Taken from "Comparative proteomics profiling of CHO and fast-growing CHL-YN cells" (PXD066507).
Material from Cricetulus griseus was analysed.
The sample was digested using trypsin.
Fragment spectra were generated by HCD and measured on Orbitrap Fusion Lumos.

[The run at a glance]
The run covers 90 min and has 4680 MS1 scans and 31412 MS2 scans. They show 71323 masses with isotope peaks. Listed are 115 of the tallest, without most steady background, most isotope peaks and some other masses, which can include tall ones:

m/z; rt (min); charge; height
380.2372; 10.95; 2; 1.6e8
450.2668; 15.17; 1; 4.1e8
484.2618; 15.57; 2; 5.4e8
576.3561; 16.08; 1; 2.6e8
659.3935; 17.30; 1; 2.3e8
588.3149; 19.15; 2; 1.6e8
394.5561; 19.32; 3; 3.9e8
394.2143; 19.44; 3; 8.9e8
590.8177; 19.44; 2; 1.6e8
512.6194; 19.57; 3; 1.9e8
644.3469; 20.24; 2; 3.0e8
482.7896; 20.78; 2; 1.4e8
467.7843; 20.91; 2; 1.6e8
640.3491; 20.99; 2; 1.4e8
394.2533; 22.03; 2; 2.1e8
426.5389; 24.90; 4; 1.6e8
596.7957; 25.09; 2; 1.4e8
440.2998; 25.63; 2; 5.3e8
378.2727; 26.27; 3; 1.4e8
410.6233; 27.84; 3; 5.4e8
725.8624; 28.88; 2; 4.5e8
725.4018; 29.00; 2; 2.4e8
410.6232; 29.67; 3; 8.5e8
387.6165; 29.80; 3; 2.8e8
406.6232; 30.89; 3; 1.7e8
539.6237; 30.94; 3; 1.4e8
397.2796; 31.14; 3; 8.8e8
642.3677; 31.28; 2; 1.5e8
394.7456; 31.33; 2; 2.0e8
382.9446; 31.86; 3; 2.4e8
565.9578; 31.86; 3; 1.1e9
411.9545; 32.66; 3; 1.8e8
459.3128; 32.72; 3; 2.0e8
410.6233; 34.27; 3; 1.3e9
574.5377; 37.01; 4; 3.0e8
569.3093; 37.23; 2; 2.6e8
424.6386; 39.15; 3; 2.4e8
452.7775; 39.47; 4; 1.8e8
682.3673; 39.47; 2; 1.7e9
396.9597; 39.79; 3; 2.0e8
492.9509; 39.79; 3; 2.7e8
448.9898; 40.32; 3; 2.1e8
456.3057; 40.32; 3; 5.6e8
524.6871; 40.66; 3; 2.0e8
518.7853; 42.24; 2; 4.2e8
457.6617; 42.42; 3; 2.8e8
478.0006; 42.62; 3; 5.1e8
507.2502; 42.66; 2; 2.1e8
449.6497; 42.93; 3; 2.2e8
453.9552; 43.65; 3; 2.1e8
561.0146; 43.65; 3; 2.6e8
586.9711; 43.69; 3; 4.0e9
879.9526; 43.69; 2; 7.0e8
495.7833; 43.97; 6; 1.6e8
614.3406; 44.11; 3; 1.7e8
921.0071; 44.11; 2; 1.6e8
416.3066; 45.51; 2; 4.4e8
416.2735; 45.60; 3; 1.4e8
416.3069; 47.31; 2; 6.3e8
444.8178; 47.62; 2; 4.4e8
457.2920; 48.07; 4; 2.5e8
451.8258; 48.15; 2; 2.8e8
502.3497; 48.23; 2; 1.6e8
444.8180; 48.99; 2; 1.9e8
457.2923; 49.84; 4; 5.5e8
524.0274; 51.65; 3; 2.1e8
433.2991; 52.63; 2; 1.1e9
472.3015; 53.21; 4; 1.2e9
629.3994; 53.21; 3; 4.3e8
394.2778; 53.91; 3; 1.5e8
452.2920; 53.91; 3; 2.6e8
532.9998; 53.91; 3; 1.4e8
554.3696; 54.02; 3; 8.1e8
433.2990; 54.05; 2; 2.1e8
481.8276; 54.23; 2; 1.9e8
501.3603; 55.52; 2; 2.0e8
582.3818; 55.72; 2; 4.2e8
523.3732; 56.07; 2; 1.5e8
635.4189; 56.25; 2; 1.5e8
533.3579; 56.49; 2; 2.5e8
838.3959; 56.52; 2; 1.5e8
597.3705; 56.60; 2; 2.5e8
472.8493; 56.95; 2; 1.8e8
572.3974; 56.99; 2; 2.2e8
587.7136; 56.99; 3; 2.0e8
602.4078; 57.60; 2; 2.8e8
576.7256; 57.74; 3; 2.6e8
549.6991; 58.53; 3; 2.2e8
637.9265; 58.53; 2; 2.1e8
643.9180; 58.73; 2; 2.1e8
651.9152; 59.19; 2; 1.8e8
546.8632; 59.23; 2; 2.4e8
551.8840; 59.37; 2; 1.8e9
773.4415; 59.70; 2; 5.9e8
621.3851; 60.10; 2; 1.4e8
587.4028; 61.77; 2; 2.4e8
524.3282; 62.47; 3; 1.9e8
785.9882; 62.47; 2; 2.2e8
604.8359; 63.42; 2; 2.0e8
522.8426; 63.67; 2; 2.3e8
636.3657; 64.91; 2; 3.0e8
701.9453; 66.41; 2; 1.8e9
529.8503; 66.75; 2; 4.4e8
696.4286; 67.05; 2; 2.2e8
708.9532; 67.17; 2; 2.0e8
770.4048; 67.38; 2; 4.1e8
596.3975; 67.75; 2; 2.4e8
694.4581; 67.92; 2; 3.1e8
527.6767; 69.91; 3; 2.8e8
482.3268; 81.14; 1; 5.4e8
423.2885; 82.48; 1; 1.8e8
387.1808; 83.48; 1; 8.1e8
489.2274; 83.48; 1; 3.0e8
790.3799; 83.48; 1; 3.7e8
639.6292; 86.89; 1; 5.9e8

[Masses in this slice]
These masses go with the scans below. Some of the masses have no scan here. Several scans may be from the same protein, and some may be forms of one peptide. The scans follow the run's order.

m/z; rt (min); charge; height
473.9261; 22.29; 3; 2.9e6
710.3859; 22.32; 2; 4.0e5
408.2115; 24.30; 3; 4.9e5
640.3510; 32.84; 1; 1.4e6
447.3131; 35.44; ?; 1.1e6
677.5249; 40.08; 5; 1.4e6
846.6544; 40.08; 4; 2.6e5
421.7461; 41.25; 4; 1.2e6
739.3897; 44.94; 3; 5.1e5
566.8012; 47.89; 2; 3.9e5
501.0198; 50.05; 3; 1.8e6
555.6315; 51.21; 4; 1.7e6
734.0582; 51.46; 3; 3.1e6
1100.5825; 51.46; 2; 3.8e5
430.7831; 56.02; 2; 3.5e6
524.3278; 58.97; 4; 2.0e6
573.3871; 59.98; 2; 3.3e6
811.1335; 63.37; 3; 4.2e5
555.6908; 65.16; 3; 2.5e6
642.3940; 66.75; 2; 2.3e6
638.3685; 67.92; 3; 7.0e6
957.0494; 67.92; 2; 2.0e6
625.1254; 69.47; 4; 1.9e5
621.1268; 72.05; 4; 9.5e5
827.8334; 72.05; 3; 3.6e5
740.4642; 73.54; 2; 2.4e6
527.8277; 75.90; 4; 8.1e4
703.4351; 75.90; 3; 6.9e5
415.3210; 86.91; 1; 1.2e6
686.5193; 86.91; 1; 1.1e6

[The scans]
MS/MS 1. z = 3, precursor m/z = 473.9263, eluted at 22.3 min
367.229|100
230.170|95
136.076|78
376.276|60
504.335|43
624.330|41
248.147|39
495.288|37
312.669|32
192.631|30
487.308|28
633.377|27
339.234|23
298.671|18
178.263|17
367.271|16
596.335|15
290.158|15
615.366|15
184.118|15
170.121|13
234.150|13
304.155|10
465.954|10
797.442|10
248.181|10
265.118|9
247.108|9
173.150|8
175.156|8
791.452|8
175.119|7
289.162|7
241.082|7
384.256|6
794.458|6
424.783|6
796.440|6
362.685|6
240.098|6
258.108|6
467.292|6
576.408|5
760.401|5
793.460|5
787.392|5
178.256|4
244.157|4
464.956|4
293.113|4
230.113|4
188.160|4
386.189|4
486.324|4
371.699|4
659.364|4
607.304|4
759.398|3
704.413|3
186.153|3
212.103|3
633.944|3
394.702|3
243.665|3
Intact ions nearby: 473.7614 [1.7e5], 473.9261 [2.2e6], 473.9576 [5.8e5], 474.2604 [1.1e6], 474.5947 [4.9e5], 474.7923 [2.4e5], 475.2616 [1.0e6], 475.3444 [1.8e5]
Candidate peptides:
- [TMT6plex]-HQEYEQK[TMT6plex] 0.99
Fragment matches: 136.076 is Y immonium; 184.118 is b1++; 230.113 is internal QE-CO; 230.170 is whole tag; 240.098 is internal QE-H2O; 244.157 is y2-NH3++; 248.147 is b2++; 258.108 is internal QE; 265.118 is internal EY-CO; 293.113 is internal EY; 304.155 is b3-NH3++; 312.669 is b3++; 339.234 is a1; 367.229 is b1; 376.276 is y1; 467.292 is a2; 486.324 is y2-H2O; 487.308 is y2-NH3; 495.288 is b2; 504.335 is y2; 596.335 is a3; 607.304 is b3-NH3; 615.366 is y3-H2O; 624.330 is b3; 633.377 is y3; 759.398 is a4; 787.392 is b4; 796.440 is y4

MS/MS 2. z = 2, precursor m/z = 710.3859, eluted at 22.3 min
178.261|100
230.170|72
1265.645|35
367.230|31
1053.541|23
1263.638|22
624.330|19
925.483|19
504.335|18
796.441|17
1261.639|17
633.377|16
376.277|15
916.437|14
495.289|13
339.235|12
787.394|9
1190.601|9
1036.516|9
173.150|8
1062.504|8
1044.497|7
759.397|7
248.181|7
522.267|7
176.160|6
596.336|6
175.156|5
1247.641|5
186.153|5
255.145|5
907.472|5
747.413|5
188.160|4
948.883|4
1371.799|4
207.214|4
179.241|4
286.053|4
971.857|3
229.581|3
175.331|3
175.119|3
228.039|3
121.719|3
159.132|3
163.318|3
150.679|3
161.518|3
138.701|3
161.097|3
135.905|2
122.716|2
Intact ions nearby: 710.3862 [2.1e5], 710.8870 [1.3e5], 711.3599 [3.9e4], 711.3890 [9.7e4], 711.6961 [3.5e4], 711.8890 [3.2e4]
Same neutral mass as scan 1, in a different charge state and at about the same time. Shared peaks include that scan's b1, b2, b3, b4, y1, y2, y3 and y4.
Candidate peptides:
- [TMT6plex]-HQEYEQK[TMT6plex] 0.99
Fragment matches: 230.170 is whole tag; 339.235 is a1; 367.230 is b1; 376.277 is y1; 495.289 is b2; 504.335 is y2; 596.336 is a3; 624.330 is b3; 633.377 is y3; 759.397 is a4; 787.394 is b4; 796.441 is y4; 907.472 is y5-H2O; 916.437 is b5; 925.483 is y5; 1036.516 is y6-NH3; 1044.497 is b6; 1053.541 is y6

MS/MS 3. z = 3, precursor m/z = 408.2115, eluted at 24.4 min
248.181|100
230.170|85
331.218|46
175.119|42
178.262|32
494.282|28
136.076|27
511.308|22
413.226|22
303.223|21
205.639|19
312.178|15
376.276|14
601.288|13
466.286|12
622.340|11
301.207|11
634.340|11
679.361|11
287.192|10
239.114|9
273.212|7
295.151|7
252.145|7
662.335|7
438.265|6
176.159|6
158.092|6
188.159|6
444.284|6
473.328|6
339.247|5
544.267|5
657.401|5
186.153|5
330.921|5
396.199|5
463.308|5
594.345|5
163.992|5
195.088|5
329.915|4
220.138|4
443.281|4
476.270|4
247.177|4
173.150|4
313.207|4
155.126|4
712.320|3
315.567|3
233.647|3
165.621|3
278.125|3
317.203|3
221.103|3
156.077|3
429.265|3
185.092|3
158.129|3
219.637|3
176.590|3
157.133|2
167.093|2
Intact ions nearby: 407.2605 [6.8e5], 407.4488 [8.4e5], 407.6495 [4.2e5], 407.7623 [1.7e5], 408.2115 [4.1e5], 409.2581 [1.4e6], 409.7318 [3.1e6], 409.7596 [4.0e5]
Candidate peptides:
- [TMT6plex]-TYQGMTHR 0.99
Fragment matches: 136.076 is Y immonium; 158.092 is y1-NH3; 175.119 is y1; 230.170 is whole tag; 295.151 is y2-NH3; 303.223 is a1; 312.178 is y2; 331.218 is b1; 396.199 is y3-NH3; 413.226 is y3; 466.286 is a2; 476.270 is b2-H2O; 494.282 is b2; 544.267 is y4; 594.345 is a3; 601.288 is y5; 622.340 is b3; 662.335 is b4-NH3; 679.361 is b4; 712.320 is y6-NH3

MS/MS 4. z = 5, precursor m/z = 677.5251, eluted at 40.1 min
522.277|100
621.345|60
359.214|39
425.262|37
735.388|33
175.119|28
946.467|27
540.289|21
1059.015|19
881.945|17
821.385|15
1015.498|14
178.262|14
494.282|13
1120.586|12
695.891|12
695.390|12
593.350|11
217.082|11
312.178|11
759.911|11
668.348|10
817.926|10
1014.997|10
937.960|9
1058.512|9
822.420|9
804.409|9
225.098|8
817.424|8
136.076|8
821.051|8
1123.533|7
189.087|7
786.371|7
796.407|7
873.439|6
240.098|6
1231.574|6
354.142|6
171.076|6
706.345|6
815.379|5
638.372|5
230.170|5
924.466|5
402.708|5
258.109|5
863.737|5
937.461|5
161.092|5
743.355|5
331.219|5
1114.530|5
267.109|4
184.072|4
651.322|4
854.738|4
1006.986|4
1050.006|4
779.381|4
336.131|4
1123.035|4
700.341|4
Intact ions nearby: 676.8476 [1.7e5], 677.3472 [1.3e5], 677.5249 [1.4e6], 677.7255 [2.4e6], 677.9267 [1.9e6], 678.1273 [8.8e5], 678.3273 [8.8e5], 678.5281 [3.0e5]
Candidate peptides:
- [TMT6plex]-EYVNSTSEESHEEDEIRPVQQQDLHR 0.99
Fragment matches: 136.076 is Y immonium; 161.092 is internal ST-CO; 171.076 is internal ST-H2O; 175.119 is y1; 189.087 is internal ST; 217.082 is internal SE; 225.098 is internal SH; 230.170 is whole tag; 267.109 is internal HE; 312.178 is y2; 331.219 is a1; 336.131 is internal ESH-H2O; 354.142 is internal ESH; 359.214 is b1; 425.262 is y3; 494.282 is a2; 522.277 is b2; 540.289 is y4; 593.350 is a3; 621.345 is b3; 651.322 is y5-NH3; 668.348 is y5; 695.390 is y11++; 695.891 is y11++ 13C; 735.388 is b4; 759.911 is y12++; 779.381 is y6-NH3; 796.407 is y6; 804.409 is b5-H2O; 817.424 is y13++; 817.926 is y13++ 13C; 821.051 is y20+++; 821.385 is y20+++ 13C; 822.420 is b5; 854.738 is y21+++; 873.439 is y14-NH3++; 881.945 is y14++; 924.466 is y7; 937.461 is y15-H2O++; 937.960 is y15-NH3++; 946.467 is y15++; 1014.997 is y16++; 1015.498 is y16++ 13C; 1050.006 is y17-NH3++; 1058.512 is y17++; 1059.015 is y17++ 13C; 1114.530 is y18-NH3++; 1120.586 is y9; 1123.035 is y18++; 1123.533 is y18++ 13C

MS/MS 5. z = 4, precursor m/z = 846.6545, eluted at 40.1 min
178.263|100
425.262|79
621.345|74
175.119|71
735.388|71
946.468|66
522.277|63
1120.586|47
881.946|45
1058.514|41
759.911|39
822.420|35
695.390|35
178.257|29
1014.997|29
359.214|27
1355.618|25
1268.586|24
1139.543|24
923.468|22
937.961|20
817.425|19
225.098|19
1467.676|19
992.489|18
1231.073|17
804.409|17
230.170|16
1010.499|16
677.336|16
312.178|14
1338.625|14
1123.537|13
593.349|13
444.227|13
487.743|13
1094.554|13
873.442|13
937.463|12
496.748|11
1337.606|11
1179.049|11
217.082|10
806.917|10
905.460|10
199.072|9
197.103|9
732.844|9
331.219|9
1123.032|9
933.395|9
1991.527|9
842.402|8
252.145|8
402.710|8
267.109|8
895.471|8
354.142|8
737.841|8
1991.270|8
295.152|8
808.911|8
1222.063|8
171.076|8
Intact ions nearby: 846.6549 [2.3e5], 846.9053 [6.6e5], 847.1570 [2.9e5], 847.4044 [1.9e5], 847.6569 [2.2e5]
The same neutral mass as scan 4, in a different charge state and at about the same time. Recurring here: that scan's y11++, y12++, y13++, y14++, y15++, y16++, y17++ and y18++.
Candidate peptides:
- [TMT6plex]-EYVNSTSEESHEEDEIRPVQQQDLHR 0.99
Fragment matches: 175.119 is y1; 197.103 is internal SH-CO; 199.072 is internal SE-H2O; 217.082 is internal SE; 225.098 is internal SH; 230.170 is whole tag; 267.109 is internal HE; 295.152 is y2-NH3; 312.178 is y2; 331.219 is a1; 354.142 is internal ESH; 359.214 is b1; 425.262 is y3; 522.277 is b2; 593.349 is a3; 621.345 is b3; 695.390 is y11++; 735.388 is b4; 737.841 is b11-H2O++; 759.911 is y12++; 804.409 is b5-H2O; 808.911 is y13-NH3++; 817.425 is y13++; 822.420 is b5; 842.402 is prec-NH3++++; 881.946 is y14++; 895.471 is a6; 905.460 is b6-H2O; 923.468 is b6; 933.395 is b14++; 937.463 is y15-H2O++; 937.961 is y15-NH3++; 946.468 is y15++; 992.489 is b7-H2O; 1010.499 is b7; 1014.997 is y16++; 1058.514 is y17++; 1120.586 is y9; 1123.032 is y18++; 1123.537 is y18++ 13C; 1139.543 is b8; 1179.049 is y19-NH3++; 1222.063 is b19-NH3++; 1231.073 is y20++; 1268.586 is b9; 1337.606 is b10-H2O; 1355.618 is b10

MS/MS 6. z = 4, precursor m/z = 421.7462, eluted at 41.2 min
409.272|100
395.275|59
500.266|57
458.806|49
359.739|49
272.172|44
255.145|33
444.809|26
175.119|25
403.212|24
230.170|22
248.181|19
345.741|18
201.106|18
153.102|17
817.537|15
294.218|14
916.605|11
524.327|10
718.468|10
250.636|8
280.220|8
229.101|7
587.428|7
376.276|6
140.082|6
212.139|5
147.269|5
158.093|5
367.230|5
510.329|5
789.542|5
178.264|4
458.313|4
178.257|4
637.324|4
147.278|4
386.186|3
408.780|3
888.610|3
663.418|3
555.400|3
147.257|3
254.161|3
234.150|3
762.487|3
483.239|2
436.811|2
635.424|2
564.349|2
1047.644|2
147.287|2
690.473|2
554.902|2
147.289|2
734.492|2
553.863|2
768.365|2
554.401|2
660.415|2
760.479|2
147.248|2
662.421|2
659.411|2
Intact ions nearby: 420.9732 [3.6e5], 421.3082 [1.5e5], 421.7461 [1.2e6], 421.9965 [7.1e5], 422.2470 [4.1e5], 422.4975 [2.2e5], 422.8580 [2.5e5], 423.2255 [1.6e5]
Candidate peptides:
- [TMT6plex]-K[TMT6plex]MVVMHPMPR 0.99
Fragment matches: 158.093 is y1-NH3; 175.119 is y1; 201.106 is internal PM-CO; 229.101 is internal PM; 230.170 is whole tag; 250.636 is y4++; 254.161 is y2-H2O; 255.145 is y2-NH3; 272.172 is y2; 294.218 is b1++; 359.739 is b2++; 386.186 is y3-NH3; 403.212 is y3; 409.272 is b3++; 458.806 is b4++; 483.239 is y4-NH3; 500.266 is y4; 524.327 is b5++; 587.428 is b1; 637.324 is y5; 690.473 is a2; 718.468 is b2; 768.365 is y6; 789.542 is a3; 817.537 is b3; 888.610 is a4; 916.605 is b4; 1047.644 is b5

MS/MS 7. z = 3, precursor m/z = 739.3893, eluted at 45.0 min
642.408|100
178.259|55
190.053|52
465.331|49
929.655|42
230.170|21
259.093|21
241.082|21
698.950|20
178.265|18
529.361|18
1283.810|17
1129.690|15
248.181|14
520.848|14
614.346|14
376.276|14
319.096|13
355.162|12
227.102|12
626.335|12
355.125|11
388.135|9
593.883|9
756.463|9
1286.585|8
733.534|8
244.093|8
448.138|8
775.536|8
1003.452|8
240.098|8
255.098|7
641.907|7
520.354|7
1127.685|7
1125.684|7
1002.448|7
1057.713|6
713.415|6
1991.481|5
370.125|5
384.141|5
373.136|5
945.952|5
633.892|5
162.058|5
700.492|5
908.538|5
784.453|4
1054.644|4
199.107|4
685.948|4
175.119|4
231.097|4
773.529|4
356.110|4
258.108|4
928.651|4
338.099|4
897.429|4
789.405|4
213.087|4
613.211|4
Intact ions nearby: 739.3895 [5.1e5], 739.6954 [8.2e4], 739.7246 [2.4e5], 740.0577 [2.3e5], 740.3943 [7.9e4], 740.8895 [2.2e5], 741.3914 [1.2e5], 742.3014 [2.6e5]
Candidate peptides:
- [Acetyl]-M[Oxidation]EEEQDLPEQPVK[TMT6plex]K[TMT6plex] 0.99
Fragment matches: 162.058 is a1; 190.053 is b1; 199.107 is internal PE-CO; 227.102 is internal PE; 230.170 is whole tag; 231.097 is internal EE-CO; 240.098 is internal EQ-H2O; 241.082 is internal EE-H2O; 244.093 is internal QD; 255.098 is b2-CH4SO; 258.108 is internal EQ; 259.093 is internal EE; 319.096 is b2; 355.125 is internal EQD-H2O; 355.162 is internal PEQ; 370.125 is internal EEE-H2O; 373.136 is internal EQD; 376.276 is y1; 384.141 is b3-CH4SO; 388.135 is internal EEE; 448.138 is b3; 465.331 is y4++; 520.848 is y5-NH3++; 529.361 is y5++; 593.883 is y6++; 633.892 is y7-NH3++; 642.408 is y7++; 698.950 is y8++; 733.534 is y2; 756.463 is y9++; 908.538 is internal PEQPVK[TMT6plex]; 929.655 is y4; 1057.713 is y5; 1283.810 is y7

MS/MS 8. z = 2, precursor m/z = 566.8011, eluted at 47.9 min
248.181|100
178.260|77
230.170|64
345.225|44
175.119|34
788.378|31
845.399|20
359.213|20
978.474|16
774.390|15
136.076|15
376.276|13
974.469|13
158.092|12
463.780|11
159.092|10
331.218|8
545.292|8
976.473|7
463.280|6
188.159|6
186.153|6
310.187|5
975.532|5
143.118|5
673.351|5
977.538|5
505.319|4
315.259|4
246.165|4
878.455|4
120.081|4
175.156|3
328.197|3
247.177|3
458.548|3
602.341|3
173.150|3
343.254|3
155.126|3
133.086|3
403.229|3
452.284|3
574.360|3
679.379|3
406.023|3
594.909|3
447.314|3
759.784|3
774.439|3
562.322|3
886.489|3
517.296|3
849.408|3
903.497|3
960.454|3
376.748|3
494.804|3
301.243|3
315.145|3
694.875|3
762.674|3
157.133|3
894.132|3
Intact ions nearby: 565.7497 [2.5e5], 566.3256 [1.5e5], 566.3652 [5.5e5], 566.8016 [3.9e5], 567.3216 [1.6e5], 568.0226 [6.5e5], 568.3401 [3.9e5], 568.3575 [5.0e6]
Candidate peptides:
- [TMT6plex]-EWQDGLR 0.98
Fragment matches: 158.092 is y1-NH3; 159.092 is W immonium; 175.119 is y1; 230.170 is whole tag; 328.197 is y3-NH3; 331.218 is a1; 345.225 is y3; 359.213 is b1; 517.296 is a2; 545.292 is b2; 673.351 is b3; 774.390 is y6; 788.378 is b4; 845.399 is b5

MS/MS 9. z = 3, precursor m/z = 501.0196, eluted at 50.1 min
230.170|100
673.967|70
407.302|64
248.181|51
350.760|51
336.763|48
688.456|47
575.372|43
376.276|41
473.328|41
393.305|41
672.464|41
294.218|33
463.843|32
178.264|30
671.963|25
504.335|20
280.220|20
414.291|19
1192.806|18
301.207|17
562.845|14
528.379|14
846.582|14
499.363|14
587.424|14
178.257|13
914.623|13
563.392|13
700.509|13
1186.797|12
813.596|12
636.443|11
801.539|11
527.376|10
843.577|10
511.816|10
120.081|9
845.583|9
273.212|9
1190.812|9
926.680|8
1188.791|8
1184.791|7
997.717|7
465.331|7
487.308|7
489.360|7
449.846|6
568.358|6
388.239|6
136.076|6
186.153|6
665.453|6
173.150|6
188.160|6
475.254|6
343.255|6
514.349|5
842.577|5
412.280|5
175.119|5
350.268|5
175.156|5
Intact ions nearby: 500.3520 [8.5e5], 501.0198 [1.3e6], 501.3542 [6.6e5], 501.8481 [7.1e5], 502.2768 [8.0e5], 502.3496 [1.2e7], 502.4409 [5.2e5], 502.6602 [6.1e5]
Candidate peptides:
- [TMT6plex]-K[TMT6plex]LILAQK[TMT6plex] 0.99
Fragment matches: 230.170 is whole tag; 294.218 is b1++; 350.760 is b2++; 376.276 is y1; 407.302 is b3++; 463.843 is b4++; 487.308 is y2-NH3; 499.363 is b5++; 504.335 is y2; 563.392 is b6++; 575.372 is y3; 587.424 is b1; 688.456 is y4; 700.509 is b2; 801.539 is y5; 813.596 is b3; 914.623 is y6; 926.680 is b4; 997.717 is b5

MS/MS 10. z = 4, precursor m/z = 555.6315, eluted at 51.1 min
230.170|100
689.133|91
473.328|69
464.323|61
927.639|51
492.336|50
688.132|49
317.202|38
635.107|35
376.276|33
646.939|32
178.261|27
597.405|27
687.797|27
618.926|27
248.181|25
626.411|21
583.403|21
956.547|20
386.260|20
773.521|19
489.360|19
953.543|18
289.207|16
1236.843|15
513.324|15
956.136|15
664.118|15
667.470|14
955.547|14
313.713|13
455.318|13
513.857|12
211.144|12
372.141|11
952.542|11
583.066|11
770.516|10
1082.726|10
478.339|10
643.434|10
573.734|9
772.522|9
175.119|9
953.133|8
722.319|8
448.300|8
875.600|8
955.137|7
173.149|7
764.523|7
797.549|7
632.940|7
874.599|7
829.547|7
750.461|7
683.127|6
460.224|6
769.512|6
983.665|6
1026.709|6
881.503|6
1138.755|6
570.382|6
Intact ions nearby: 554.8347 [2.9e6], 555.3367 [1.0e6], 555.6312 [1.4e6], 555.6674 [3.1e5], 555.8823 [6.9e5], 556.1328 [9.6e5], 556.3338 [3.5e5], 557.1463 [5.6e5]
Candidate peptides:
- [TMT6plex]-SPVIK[TMT6plex]PLVPK[TMT6plex]PK[TMT6plex] 0.99
Fragment matches: 211.144 is internal PL; 230.170 is whole tag; 289.207 is a1; 317.202 is b1; 376.276 is y1; 386.260 is a2; 455.318 is y2-H2O; 464.323 is y4++; 473.328 is y2; 492.336 is b5++; 513.324 is b3; 513.857 is y5++; 583.066 is b10+++; 583.403 is b10+++ 13C; 597.405 is b7++; 618.926 is y7++; 626.411 is b4; 635.107 is y11+++; 646.939 is b8++; 667.470 is internal PVIK[TMT6plex]; 764.523 is internal PVIK[TMT6plex]P; 797.549 is y8++; 927.639 is y4; 983.665 is b5; 1026.709 is y5; 1236.843 is y7

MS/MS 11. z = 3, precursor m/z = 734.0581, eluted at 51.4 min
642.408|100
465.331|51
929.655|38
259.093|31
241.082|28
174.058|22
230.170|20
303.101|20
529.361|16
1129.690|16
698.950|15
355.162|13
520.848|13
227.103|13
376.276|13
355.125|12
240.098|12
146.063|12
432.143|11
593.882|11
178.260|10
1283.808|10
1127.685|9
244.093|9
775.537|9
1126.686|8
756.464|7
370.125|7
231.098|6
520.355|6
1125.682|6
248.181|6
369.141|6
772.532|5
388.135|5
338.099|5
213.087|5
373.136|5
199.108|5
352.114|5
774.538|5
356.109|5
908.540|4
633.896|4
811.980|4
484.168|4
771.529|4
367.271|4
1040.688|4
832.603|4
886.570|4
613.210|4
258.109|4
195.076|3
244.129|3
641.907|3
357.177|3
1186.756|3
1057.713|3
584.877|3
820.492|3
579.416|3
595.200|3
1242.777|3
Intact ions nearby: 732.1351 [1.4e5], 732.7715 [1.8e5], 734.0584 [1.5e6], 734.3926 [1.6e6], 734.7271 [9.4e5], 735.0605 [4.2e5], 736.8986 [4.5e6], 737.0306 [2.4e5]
Against scan 7, the neutral mass is about 15.99 Da lighter. Recurring here: that scan's y4++, y5, y5++, y6++, y7, y7++, y8++ and y9++. Moved by the same mass: that scan's b1 to 174.058, b2 to 303.101, b3 to 432.143.
Candidate peptides:
- [Acetyl]-MEEEQDLPEQPVK[TMT6plex]K[TMT6plex] 0.99
Fragment matches: 146.063 is a1; 174.058 is b1; 199.108 is internal PE-CO; 227.103 is internal PE; 230.170 is whole tag; 231.098 is internal EE-CO; 240.098 is internal EQ-H2O; 241.082 is internal EE-H2O; 244.093 is internal QD; 258.109 is internal EQ; 259.093 is internal EE; 303.101 is b2; 355.125 is internal EQD-H2O; 355.162 is internal PEQ; 357.177 is internal QDL; 367.271 is y2++; 370.125 is internal EEE-H2O; 373.136 is internal EQD; 376.276 is y1; 388.135 is internal EEE; 432.143 is b3; 465.331 is y4++; 520.848 is y5-NH3++; 529.361 is y5++; 584.877 is y6-H2O++; 593.882 is y6++; 633.896 is y7-NH3++; 642.408 is y7++; 698.950 is y8++; 756.464 is y9++; 811.980 is y10-NH3++; 820.492 is y10++; 832.603 is y3; 908.540 is internal PEQPVK[TMT6plex]; 929.655 is y4; 1040.688 is y5-NH3; 1057.713 is y5; 1186.756 is y6; 1283.808 is y7

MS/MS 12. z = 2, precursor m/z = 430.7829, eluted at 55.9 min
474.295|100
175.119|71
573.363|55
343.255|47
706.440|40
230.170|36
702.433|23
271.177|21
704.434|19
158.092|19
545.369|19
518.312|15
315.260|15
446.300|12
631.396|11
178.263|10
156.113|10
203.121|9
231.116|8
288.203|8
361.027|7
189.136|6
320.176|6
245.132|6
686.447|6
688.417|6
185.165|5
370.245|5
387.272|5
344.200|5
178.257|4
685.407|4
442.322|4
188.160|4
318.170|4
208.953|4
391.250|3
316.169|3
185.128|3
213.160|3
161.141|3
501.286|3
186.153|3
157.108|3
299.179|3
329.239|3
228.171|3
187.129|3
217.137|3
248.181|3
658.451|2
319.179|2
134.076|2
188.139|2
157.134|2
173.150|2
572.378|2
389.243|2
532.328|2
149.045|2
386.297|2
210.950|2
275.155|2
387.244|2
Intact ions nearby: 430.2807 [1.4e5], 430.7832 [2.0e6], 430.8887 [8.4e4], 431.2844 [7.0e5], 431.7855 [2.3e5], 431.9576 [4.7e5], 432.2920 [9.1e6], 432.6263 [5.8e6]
Candidate peptides: not identified

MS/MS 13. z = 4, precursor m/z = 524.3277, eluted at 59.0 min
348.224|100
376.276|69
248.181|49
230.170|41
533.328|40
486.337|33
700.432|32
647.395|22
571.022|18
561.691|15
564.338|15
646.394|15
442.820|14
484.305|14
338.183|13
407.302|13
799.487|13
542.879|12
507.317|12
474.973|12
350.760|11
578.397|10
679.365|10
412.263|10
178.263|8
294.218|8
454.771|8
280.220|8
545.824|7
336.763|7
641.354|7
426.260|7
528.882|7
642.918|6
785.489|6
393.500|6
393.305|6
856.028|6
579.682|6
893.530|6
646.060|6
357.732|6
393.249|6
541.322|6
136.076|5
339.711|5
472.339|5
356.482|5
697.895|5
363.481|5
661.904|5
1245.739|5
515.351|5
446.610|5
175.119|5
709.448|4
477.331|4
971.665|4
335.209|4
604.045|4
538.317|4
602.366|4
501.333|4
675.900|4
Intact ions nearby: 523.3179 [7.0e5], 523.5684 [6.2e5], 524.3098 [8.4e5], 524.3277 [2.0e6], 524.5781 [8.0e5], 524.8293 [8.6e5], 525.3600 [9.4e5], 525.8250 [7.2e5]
Candidate peptides:
- [TMT6plex]-K[TMT6plex]LLASIAEDYRK[TMT6plex] 0.99
Fragment matches: 136.076 is Y immonium; 230.170 is whole tag; 294.218 is b1++; 339.711 is y3-NH3++; 348.224 is y3++; 350.760 is b2++; 376.276 is y1; 407.302 is b3++; 442.820 is b4++; 477.331 is b5-H2O++; 486.337 is b5++; 515.351 is y2-NH3; 542.879 is b6++; 578.397 is b7++; 641.354 is y9++; 642.918 is b8++; 697.895 is y10++; 700.432 is b9++; 971.665 is b5

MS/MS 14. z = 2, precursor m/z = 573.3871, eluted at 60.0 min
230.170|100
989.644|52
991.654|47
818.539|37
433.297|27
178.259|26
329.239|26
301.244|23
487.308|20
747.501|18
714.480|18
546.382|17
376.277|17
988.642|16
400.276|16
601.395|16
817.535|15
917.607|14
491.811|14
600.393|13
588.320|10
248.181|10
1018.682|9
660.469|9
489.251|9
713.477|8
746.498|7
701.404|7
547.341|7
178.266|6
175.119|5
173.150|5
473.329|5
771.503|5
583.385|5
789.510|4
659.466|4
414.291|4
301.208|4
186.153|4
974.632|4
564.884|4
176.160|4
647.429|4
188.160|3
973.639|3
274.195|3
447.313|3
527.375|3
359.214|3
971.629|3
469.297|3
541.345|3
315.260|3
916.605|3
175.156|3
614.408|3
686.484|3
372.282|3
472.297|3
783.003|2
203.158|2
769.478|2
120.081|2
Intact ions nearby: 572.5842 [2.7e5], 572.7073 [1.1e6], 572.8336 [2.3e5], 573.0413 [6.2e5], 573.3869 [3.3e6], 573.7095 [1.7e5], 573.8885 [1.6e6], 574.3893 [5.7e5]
Candidate peptides:
- [TMT6plex]-VASLLGK[TMT6plex] 0.99
Fragment matches: 230.170 is whole tag; 301.244 is a1; 329.239 is b1; 372.282 is a2; 376.277 is y1; 400.276 is b2; 433.297 is y2; 469.297 is b3-H2O; 487.308 is b3; 546.382 is y3; 600.393 is b4; 659.466 is y4; 713.477 is b5; 746.498 is y5; 817.535 is y6

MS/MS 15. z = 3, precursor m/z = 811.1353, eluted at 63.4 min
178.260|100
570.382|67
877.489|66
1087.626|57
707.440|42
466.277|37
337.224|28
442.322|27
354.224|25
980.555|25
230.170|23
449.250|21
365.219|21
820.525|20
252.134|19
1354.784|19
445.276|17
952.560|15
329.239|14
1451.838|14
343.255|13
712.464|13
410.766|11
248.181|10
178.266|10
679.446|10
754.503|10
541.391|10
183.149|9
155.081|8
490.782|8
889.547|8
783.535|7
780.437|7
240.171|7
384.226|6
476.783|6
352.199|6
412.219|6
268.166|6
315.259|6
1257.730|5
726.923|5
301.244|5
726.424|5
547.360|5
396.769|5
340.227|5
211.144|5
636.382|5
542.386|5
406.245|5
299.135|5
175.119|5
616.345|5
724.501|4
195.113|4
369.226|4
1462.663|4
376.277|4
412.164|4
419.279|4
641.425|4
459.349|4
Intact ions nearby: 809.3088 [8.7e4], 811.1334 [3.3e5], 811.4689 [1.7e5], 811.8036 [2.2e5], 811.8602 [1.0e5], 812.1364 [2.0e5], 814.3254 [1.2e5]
Candidate peptides:
- [TMT6plex]-LVQHLC[Carbamidomethyl]PPGLPIPGSGLPPPR 0.99
Fragment matches: 155.081 is internal PG; 175.119 is y1; 183.149 is internal LP-CO; 195.113 is internal PP; 211.144 is internal LP; 230.170 is whole tag; 252.134 is internal PPG; 268.166 is internal PGL; 299.135 is internal PGSG; 315.259 is a1; 343.255 is b1; 352.199 is y3-NH3; 354.224 is b4++; 365.219 is internal PPGL; 369.226 is y3; 410.766 is b5++; 412.164 is internal C[Carbamidomethyl]PPG; 412.219 is internal PGSGL; 442.322 is b2; 449.250 is y4-NH3; 466.277 is y4; 490.782 is b6++; 542.386 is a3; 570.382 is b3; 616.345 is b9++; 636.382 is y6; 679.446 is a4; 707.440 is b4; 726.424 is y15++; 726.923 is y15++ 13C; 780.437 is y8; 820.525 is b5; 877.489 is y9; 952.560 is a6; 980.555 is b6; 1087.626 is y11; 1257.730 is y13; 1354.784 is y14; 1451.838 is y15

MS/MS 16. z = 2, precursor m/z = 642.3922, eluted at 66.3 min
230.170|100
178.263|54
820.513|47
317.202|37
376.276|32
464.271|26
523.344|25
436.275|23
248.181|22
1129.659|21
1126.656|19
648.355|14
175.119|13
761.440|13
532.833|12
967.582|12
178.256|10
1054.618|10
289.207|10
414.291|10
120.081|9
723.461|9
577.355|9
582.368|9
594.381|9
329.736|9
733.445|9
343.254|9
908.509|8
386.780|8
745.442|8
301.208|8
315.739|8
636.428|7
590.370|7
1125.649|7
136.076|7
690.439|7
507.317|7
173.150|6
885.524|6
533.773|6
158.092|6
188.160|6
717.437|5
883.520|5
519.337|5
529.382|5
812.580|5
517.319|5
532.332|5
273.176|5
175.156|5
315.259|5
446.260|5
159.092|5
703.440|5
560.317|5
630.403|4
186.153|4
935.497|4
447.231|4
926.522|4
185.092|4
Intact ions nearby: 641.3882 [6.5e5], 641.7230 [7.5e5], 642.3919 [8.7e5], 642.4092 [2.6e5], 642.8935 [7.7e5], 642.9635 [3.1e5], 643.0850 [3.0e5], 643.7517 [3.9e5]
Candidate peptides:
- [TMT6plex]-SFPSIFK[TMT6plex] 0.50
- [TMT6plex]-SFPSLFK[TMT6plex] 0.50
Fragment matches (first sequence): 120.081 is F immonium; 230.170 is whole tag; 289.207 is a1; 317.202 is b1; 376.276 is y1; 436.275 is a2; 446.260 is b2-H2O; 464.271 is b2; 523.344 is y2; 636.428 is y3; 648.355 is b4; 723.461 is y4; 733.445 is a5; 761.440 is b5; 820.513 is y5; 908.509 is b6; 967.582 is y6

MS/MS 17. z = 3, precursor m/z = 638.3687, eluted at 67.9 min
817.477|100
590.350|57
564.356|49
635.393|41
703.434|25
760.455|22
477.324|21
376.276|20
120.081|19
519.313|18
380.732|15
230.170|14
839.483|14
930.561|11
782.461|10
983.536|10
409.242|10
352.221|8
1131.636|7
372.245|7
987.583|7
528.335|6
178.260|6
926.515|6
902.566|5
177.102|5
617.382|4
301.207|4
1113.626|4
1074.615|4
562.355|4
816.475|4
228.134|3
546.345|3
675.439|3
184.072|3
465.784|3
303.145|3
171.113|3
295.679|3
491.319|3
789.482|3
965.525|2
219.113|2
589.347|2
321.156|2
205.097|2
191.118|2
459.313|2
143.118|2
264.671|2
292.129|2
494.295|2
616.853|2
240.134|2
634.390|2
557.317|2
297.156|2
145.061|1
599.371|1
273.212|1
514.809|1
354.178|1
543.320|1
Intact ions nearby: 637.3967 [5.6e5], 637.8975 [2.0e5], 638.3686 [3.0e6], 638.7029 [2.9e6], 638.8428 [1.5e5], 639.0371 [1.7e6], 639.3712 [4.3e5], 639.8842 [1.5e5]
Candidate peptides:
- [TMT6plex]-AAFALGGLGSGFASTK[TMT6plex] 0.99
Fragment matches: 120.081 is F immonium; 143.118 is internal LG-CO; 145.061 is internal GS; 171.113 is internal LG; 177.102 is internal GF-CO; 191.118 is internal AF-CO; 205.097 is internal GF; 219.113 is internal AF; 228.134 is internal LGG; 230.170 is whole tag; 273.212 is a1; 292.129 is internal SGF; 301.207 is b1; 372.245 is b2; 376.276 is y1; 459.313 is y2-H2O; 477.324 is y2; 491.319 is a3; 519.313 is b3; 546.345 is y3-H2O; 562.355 is a4; 564.356 is y3; 590.350 is b4; 617.382 is y4-H2O; 635.393 is y4; 675.439 is a5; 703.434 is b5; 760.455 is b6; 782.461 is y5; 789.482 is a7; 817.477 is b7; 839.483 is y6; 902.566 is a8; 926.515 is y7; 930.561 is b8; 965.525 is y8-H2O; 983.536 is y8; 987.583 is b9; 1074.615 is b10; 1113.626 is b11-H2O; 1131.636 is b11

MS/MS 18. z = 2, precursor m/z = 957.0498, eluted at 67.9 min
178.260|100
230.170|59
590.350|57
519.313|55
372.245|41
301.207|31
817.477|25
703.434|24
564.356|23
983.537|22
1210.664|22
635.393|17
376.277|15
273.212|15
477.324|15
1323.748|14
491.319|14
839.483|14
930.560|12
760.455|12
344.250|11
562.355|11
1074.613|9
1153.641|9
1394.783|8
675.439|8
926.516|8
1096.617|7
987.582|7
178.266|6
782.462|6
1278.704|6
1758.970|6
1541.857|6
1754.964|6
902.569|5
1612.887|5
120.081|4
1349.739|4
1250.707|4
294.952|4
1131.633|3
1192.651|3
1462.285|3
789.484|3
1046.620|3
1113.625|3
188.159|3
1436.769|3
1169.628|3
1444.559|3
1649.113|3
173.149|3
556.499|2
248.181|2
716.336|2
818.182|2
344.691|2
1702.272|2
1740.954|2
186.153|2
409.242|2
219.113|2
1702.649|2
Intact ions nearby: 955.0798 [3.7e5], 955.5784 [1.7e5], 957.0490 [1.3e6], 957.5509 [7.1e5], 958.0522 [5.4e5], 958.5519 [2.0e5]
Same neutral mass as scan 17, at another charge and at about the same time. Shared peaks include that scan's y1, y2, y3, y4, y5, y6, y7 and y8.
Candidate peptides:
- [TMT6plex]-AAFALGGLGSGFASTK[TMT6plex] 0.99
Fragment matches: 120.081 is F immonium; 219.113 is internal AF; 230.170 is whole tag; 273.212 is a1; 301.207 is b1; 344.250 is a2; 372.245 is b2; 376.277 is y1; 477.324 is y2; 491.319 is a3; 519.313 is b3; 562.355 is a4; 564.356 is y3; 590.350 is b4; 635.393 is y4; 675.439 is a5; 703.434 is b5; 760.455 is b6; 782.462 is y5; 789.484 is a7; 817.477 is b7; 839.483 is y6; 902.569 is a8; 926.516 is y7; 930.560 is b8; 983.537 is y8; 987.582 is b9; 1046.620 is a10; 1074.613 is b10; 1096.617 is y9; 1113.625 is b11-H2O; 1131.633 is b11; 1153.641 is y10; 1192.651 is y11-H2O; 1210.664 is y11; 1250.707 is a12; 1278.704 is b12; 1323.748 is y12; 1349.739 is b13; 1394.783 is y13; 1436.769 is b14; 1541.857 is y14; 1612.887 is y15

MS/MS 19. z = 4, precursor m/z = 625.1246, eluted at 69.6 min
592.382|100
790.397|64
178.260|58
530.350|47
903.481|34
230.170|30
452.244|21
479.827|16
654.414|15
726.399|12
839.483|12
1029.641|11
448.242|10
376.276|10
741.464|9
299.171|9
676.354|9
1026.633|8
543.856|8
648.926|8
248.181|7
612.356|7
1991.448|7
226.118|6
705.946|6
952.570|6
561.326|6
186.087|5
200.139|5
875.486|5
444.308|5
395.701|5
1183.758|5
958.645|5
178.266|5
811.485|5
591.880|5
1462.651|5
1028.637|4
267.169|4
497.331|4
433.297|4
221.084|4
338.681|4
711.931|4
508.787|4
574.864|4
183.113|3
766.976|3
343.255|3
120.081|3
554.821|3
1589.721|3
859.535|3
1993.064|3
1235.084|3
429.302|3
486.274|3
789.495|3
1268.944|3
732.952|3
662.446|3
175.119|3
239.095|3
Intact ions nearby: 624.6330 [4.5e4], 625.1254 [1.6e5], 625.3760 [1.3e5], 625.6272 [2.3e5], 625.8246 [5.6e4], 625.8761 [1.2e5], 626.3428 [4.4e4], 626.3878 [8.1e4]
Candidate peptides:
- [TMT6plex]-M[Oxidation]ALDNLLANLPQAK[TMT6plex]PGK[TMT6plex] 0.99
Fragment matches: 186.087 is internal AN; 226.118 is internal PQ; 230.170 is whole tag; 299.171 is internal LAN; 376.276 is y1; 429.302 is internal AK[TMT6plex]; 433.297 is y2; 444.308 is y4++; 448.242 is b2; 479.827 is y5++; 497.331 is b3-CH4SO; 530.350 is y3; 543.856 is y6++; 561.326 is b3; 592.382 is y7++; 612.356 is b4-CH4SO; 648.926 is y8++; 654.414 is internal PQAK[TMT6plex]; 676.354 is b4; 705.946 is y9++; 726.399 is b5-CH4SO; 732.952 is y10-NH3++; 741.464 is y10++; 789.495 is y11-NH3++; 790.397 is b5; 839.483 is b6-CH4SO; 875.486 is a6; 903.481 is b6; 952.570 is b7-CH4SO; 958.645 is y5; 1183.758 is y7

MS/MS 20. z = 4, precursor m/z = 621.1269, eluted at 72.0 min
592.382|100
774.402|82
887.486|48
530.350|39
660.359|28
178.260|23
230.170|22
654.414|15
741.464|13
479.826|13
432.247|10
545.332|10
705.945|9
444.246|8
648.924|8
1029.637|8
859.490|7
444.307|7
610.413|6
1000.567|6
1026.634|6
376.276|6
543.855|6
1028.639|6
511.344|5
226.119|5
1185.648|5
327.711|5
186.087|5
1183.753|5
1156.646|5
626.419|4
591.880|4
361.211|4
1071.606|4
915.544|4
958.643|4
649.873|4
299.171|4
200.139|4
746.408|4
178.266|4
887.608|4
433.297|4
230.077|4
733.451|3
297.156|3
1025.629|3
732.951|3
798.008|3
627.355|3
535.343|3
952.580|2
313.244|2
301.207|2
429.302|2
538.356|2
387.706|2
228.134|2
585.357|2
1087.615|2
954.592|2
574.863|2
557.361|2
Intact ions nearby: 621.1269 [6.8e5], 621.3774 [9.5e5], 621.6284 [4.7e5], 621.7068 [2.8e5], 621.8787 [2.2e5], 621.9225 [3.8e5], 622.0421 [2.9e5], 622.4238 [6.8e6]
Relative to scan 19, the neutral mass is about 15.99 Da lighter. Recurring here: that scan's y5, y5++, y6++, y7, y7++, y8++, y9++ and y10++. Moved by the same mass: scan 19's b2 to 432.247, b3 to 545.332, b4 to 660.359, b5 to 774.402, b6 to 887.486.
Candidate peptides:
- [TMT6plex]-MALDNLLANLPQAK[TMT6plex]PGK[TMT6plex] 0.99
Fragment matches: 186.087 is internal AN; 200.139 is internal NL-CO; 226.119 is internal PQ; 228.134 is internal NL; 230.077 is internal DN; 230.170 is whole tag; 297.156 is internal PQA; 299.171 is internal LAN; 361.211 is b1; 376.276 is y1; 429.302 is internal AK[TMT6plex]; 432.247 is b2; 433.297 is y2; 444.307 is y4++; 479.826 is y5++; 530.350 is y3; 535.343 is y6-NH3++; 543.855 is y6++; 545.332 is b3; 557.361 is internal QAK[TMT6plex]; 592.382 is y7++; 648.924 is y8++; 654.414 is internal PQAK[TMT6plex]; 660.359 is b4; 705.945 is y9++; 732.951 is y10-NH3++; 733.451 is y10-NH3++ 13C; 741.464 is y10++; 746.408 is a5; 774.402 is b5; 798.008 is y11++; 859.490 is a6; 887.486 is b6; 887.608 is y4; 958.643 is y5; 1000.567 is b7; 1025.629 is y15++; 1071.606 is b8; 1183.753 is y7; 1185.648 is b9

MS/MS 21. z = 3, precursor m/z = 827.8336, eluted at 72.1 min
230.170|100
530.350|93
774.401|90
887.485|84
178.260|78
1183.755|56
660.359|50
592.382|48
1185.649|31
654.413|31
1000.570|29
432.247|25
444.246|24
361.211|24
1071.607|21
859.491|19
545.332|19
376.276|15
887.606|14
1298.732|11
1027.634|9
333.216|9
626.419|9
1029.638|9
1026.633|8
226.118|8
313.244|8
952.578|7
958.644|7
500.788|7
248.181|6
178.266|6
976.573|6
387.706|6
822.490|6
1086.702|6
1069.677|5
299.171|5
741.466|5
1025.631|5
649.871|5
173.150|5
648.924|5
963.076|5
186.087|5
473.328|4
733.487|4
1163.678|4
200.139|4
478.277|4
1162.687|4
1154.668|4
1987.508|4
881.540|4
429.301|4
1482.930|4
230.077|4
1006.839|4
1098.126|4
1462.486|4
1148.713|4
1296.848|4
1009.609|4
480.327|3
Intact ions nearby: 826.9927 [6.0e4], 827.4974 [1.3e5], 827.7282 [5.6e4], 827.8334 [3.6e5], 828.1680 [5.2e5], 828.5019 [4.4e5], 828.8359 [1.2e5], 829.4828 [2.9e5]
Same neutral mass as scan 20, in a different charge state and at about the same time. Shared peaks include scan 20's y3, y4, y5, y7, y7++, y8++, y10++ and y15++.
Candidate peptides:
- [TMT6plex]-MALDNLLANLPQAK[TMT6plex]PGK[TMT6plex] 0.99
Fragment matches: 186.087 is internal AN; 226.118 is internal PQ; 230.077 is internal DN; 230.170 is whole tag; 299.171 is internal LAN; 333.216 is a1; 361.211 is b1; 376.276 is y1; 429.301 is internal AK[TMT6plex]; 432.247 is b2; 530.350 is y3; 545.332 is b3; 592.382 is y7++; 648.924 is y8++; 654.413 is internal PQAK[TMT6plex]; 660.359 is b4; 741.466 is y10++; 774.401 is b5; 859.491 is a6; 887.485 is b6; 887.606 is y4; 958.644 is y5; 976.573 is b14++; 1000.570 is b7; 1025.631 is y15++; 1069.677 is y6-NH3; 1071.607 is b8; 1086.702 is y6; 1183.755 is y7; 1185.649 is b9; 1296.848 is y8; 1298.732 is b10

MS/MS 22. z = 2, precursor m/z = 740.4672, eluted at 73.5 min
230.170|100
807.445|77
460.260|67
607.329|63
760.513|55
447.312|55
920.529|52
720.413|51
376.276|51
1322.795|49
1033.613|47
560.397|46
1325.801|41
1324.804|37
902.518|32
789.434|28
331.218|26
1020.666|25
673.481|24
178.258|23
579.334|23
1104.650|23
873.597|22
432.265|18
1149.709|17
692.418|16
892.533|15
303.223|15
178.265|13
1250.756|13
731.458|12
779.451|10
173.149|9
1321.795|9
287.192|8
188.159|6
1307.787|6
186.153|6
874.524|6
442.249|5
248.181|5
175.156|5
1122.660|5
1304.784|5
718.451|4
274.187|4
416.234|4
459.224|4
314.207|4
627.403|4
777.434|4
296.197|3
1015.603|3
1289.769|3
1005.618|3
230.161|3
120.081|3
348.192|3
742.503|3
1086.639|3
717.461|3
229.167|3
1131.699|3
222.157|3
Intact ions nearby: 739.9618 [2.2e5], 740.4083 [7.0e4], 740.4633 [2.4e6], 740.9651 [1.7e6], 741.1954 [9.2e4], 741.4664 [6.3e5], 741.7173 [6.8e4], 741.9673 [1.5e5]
Candidate peptides:
- [TMT6plex]-TEFLSLLAK[TMT6plex] 0.99
Fragment matches: 120.081 is F immonium; 230.170 is whole tag; 296.197 is internal LSL-H2O; 303.223 is a1; 314.207 is internal LSL; 331.218 is b1; 348.192 is internal FLS; 376.276 is y1; 432.265 is a2; 442.249 is b2-H2O; 447.312 is y2; 460.260 is b2; 560.397 is y3; 579.334 is a3; 607.329 is b3; 673.481 is y4; 692.418 is a4; 720.413 is b4; 731.458 is prec-H2O++; 742.503 is y5-H2O; 760.513 is y5; 779.451 is a5; 789.434 is b5-H2O; 807.445 is b5; 873.597 is y6; 892.533 is a6; 902.518 is b6-H2O; 920.529 is b6; 1005.618 is a7; 1015.603 is b7-H2O; 1020.666 is y7; 1033.613 is b7; 1086.639 is b8-H2O; 1104.650 is b8; 1131.699 is y8-H2O; 1149.709 is y8

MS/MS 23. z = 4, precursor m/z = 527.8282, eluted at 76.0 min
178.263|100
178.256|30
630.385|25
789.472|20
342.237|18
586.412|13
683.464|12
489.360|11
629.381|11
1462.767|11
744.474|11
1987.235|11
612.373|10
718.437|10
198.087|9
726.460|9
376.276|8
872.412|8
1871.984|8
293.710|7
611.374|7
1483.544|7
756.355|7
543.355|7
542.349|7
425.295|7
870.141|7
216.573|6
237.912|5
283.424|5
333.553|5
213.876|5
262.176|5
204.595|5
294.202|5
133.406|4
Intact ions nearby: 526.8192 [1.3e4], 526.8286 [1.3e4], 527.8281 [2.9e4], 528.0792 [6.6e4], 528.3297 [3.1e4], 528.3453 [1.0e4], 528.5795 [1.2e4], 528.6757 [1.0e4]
Candidate peptides:
- [TMT6plex]-LFVEALGQIGPAPPLK[TMT6plex] 0.90
Fragment matches: 293.710 is y3++; 342.237 is y4++; 376.276 is y1; 489.360 is y2; 586.412 is y3; 683.464 is y4; 718.437 is b4; 789.472 is b5

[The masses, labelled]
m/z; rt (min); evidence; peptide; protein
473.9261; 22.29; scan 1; [TMT6plex]-HQEYEQK[TMT6plex]; Cnot4
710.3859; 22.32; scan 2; [TMT6plex]-HQEYEQK[TMT6plex]; Cnot4
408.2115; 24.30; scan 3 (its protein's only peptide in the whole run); [TMT6plex]-TYQGMTHR; Lamp3 (rests on one peptide)
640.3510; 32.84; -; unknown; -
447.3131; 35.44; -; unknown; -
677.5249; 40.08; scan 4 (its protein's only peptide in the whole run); [TMT6plex]-EYVNSTSEESHEEDEIRPVQQQDLHR; Atad1 (rests on one peptide)
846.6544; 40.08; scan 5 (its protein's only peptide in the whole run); [TMT6plex]-EYVNSTSEESHEEDEIRPVQQQDLHR; Atad1 (rests on one peptide)
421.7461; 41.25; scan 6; [TMT6plex]-K[TMT6plex]MVVMHPMPR; Multifunctional protein CAD (G3GXT2)
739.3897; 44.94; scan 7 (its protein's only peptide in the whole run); [Acetyl]-M[Oxidation]EEEQDLPEQPVK[TMT6plex]K[TMT6plex]; Eya3 (rests on one peptide)
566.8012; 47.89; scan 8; [TMT6plex]-EWQDGLR; Cnot4
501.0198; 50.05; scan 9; [TMT6plex]-K[TMT6plex]LILAQK[TMT6plex]; Wdhd1
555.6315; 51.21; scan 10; [TMT6plex]-SPVIK[TMT6plex]PLVPK[TMT6plex]PK[TMT6plex]; Wdhd1
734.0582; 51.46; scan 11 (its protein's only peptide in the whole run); [Acetyl]-MEEEQDLPEQPVK[TMT6plex]K[TMT6plex]; Eya3 (rests on one peptide)
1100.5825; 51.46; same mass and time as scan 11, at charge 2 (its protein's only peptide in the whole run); [Acetyl]-MEEEQDLPEQPVK[TMT6plex]K[TMT6plex]; Eya3 (rests on one peptide)
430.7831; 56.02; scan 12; unknown; -
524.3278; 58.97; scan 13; [TMT6plex]-K[TMT6plex]LLASIAEDYRK[TMT6plex]; Gapvd1
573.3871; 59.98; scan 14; [TMT6plex]-VASLLGK[TMT6plex]; Rai14
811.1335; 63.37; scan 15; [TMT6plex]-LVQHLC[Carbamidomethyl]PPGLPIPGSGLPPPR; Multifunctional protein CAD (G3GXT2)
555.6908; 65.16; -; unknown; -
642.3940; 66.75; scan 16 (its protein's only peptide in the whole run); [TMT6plex]-SFPSIFK[TMT6plex] (I or L uncertain); Armadillo-like helical containing protein (A0A061IC82) (rests on one peptide)
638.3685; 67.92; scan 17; [TMT6plex]-AAFALGGLGSGFASTK[TMT6plex]; Multifunctional protein CAD (G3GXT2)
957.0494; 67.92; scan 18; [TMT6plex]-AAFALGGLGSGFASTK[TMT6plex]; Multifunctional protein CAD (G3GXT2)
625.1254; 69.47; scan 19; [TMT6plex]-M[Oxidation]ALDNLLANLPQAK[TMT6plex]PGK[TMT6plex]; Gapvd1
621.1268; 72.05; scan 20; [TMT6plex]-MALDNLLANLPQAK[TMT6plex]PGK[TMT6plex]; Gapvd1
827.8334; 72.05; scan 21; [TMT6plex]-MALDNLLANLPQAK[TMT6plex]PGK[TMT6plex]; Gapvd1
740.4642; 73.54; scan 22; [TMT6plex]-TEFLSLLAK[TMT6plex]; Myo1e
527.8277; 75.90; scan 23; [TMT6plex]-LFVEALGQIGPAPPLK[TMT6plex]; Multifunctional protein CAD (G3GXT2)
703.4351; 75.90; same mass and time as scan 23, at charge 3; [TMT6plex]-LFVEALGQIGPAPPLK[TMT6plex]; Multifunctional protein CAD (G3GXT2)
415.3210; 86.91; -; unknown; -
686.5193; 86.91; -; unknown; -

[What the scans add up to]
- Scans 1, 2 and 8: 2 peptides of CCR4-NOT transcription complex subunit 4 (Cnot4, G3I0P1). These scans cover residues 233-239 and 555-561 of its 713 residues.
- Scans 6, 15, 17, 18 and 23: 4 peptides of Multifunctional protein CAD (I79_002575, G3GXT2). These scans cover residues 374-394, 556-571, 1435-1450 and 2178-2187 of its 2225 residues.
- Scans 9 and 10: 2 peptides of WD repeat and HMG-box DNA-binding protein 1 (Wdhd1, A0A9J7J6Y6). These scans cover residues 803-809 and 957-968 of its 1123 residues.
- Scans 13, 19, 20 and 21: 2 peptides of GTPase-activating protein and VPS9 domain-containing protein 1 (Gapvd1, A0A8C2QG51). These scans cover residues 435-451 and 1205-1216 of its 1485 residues.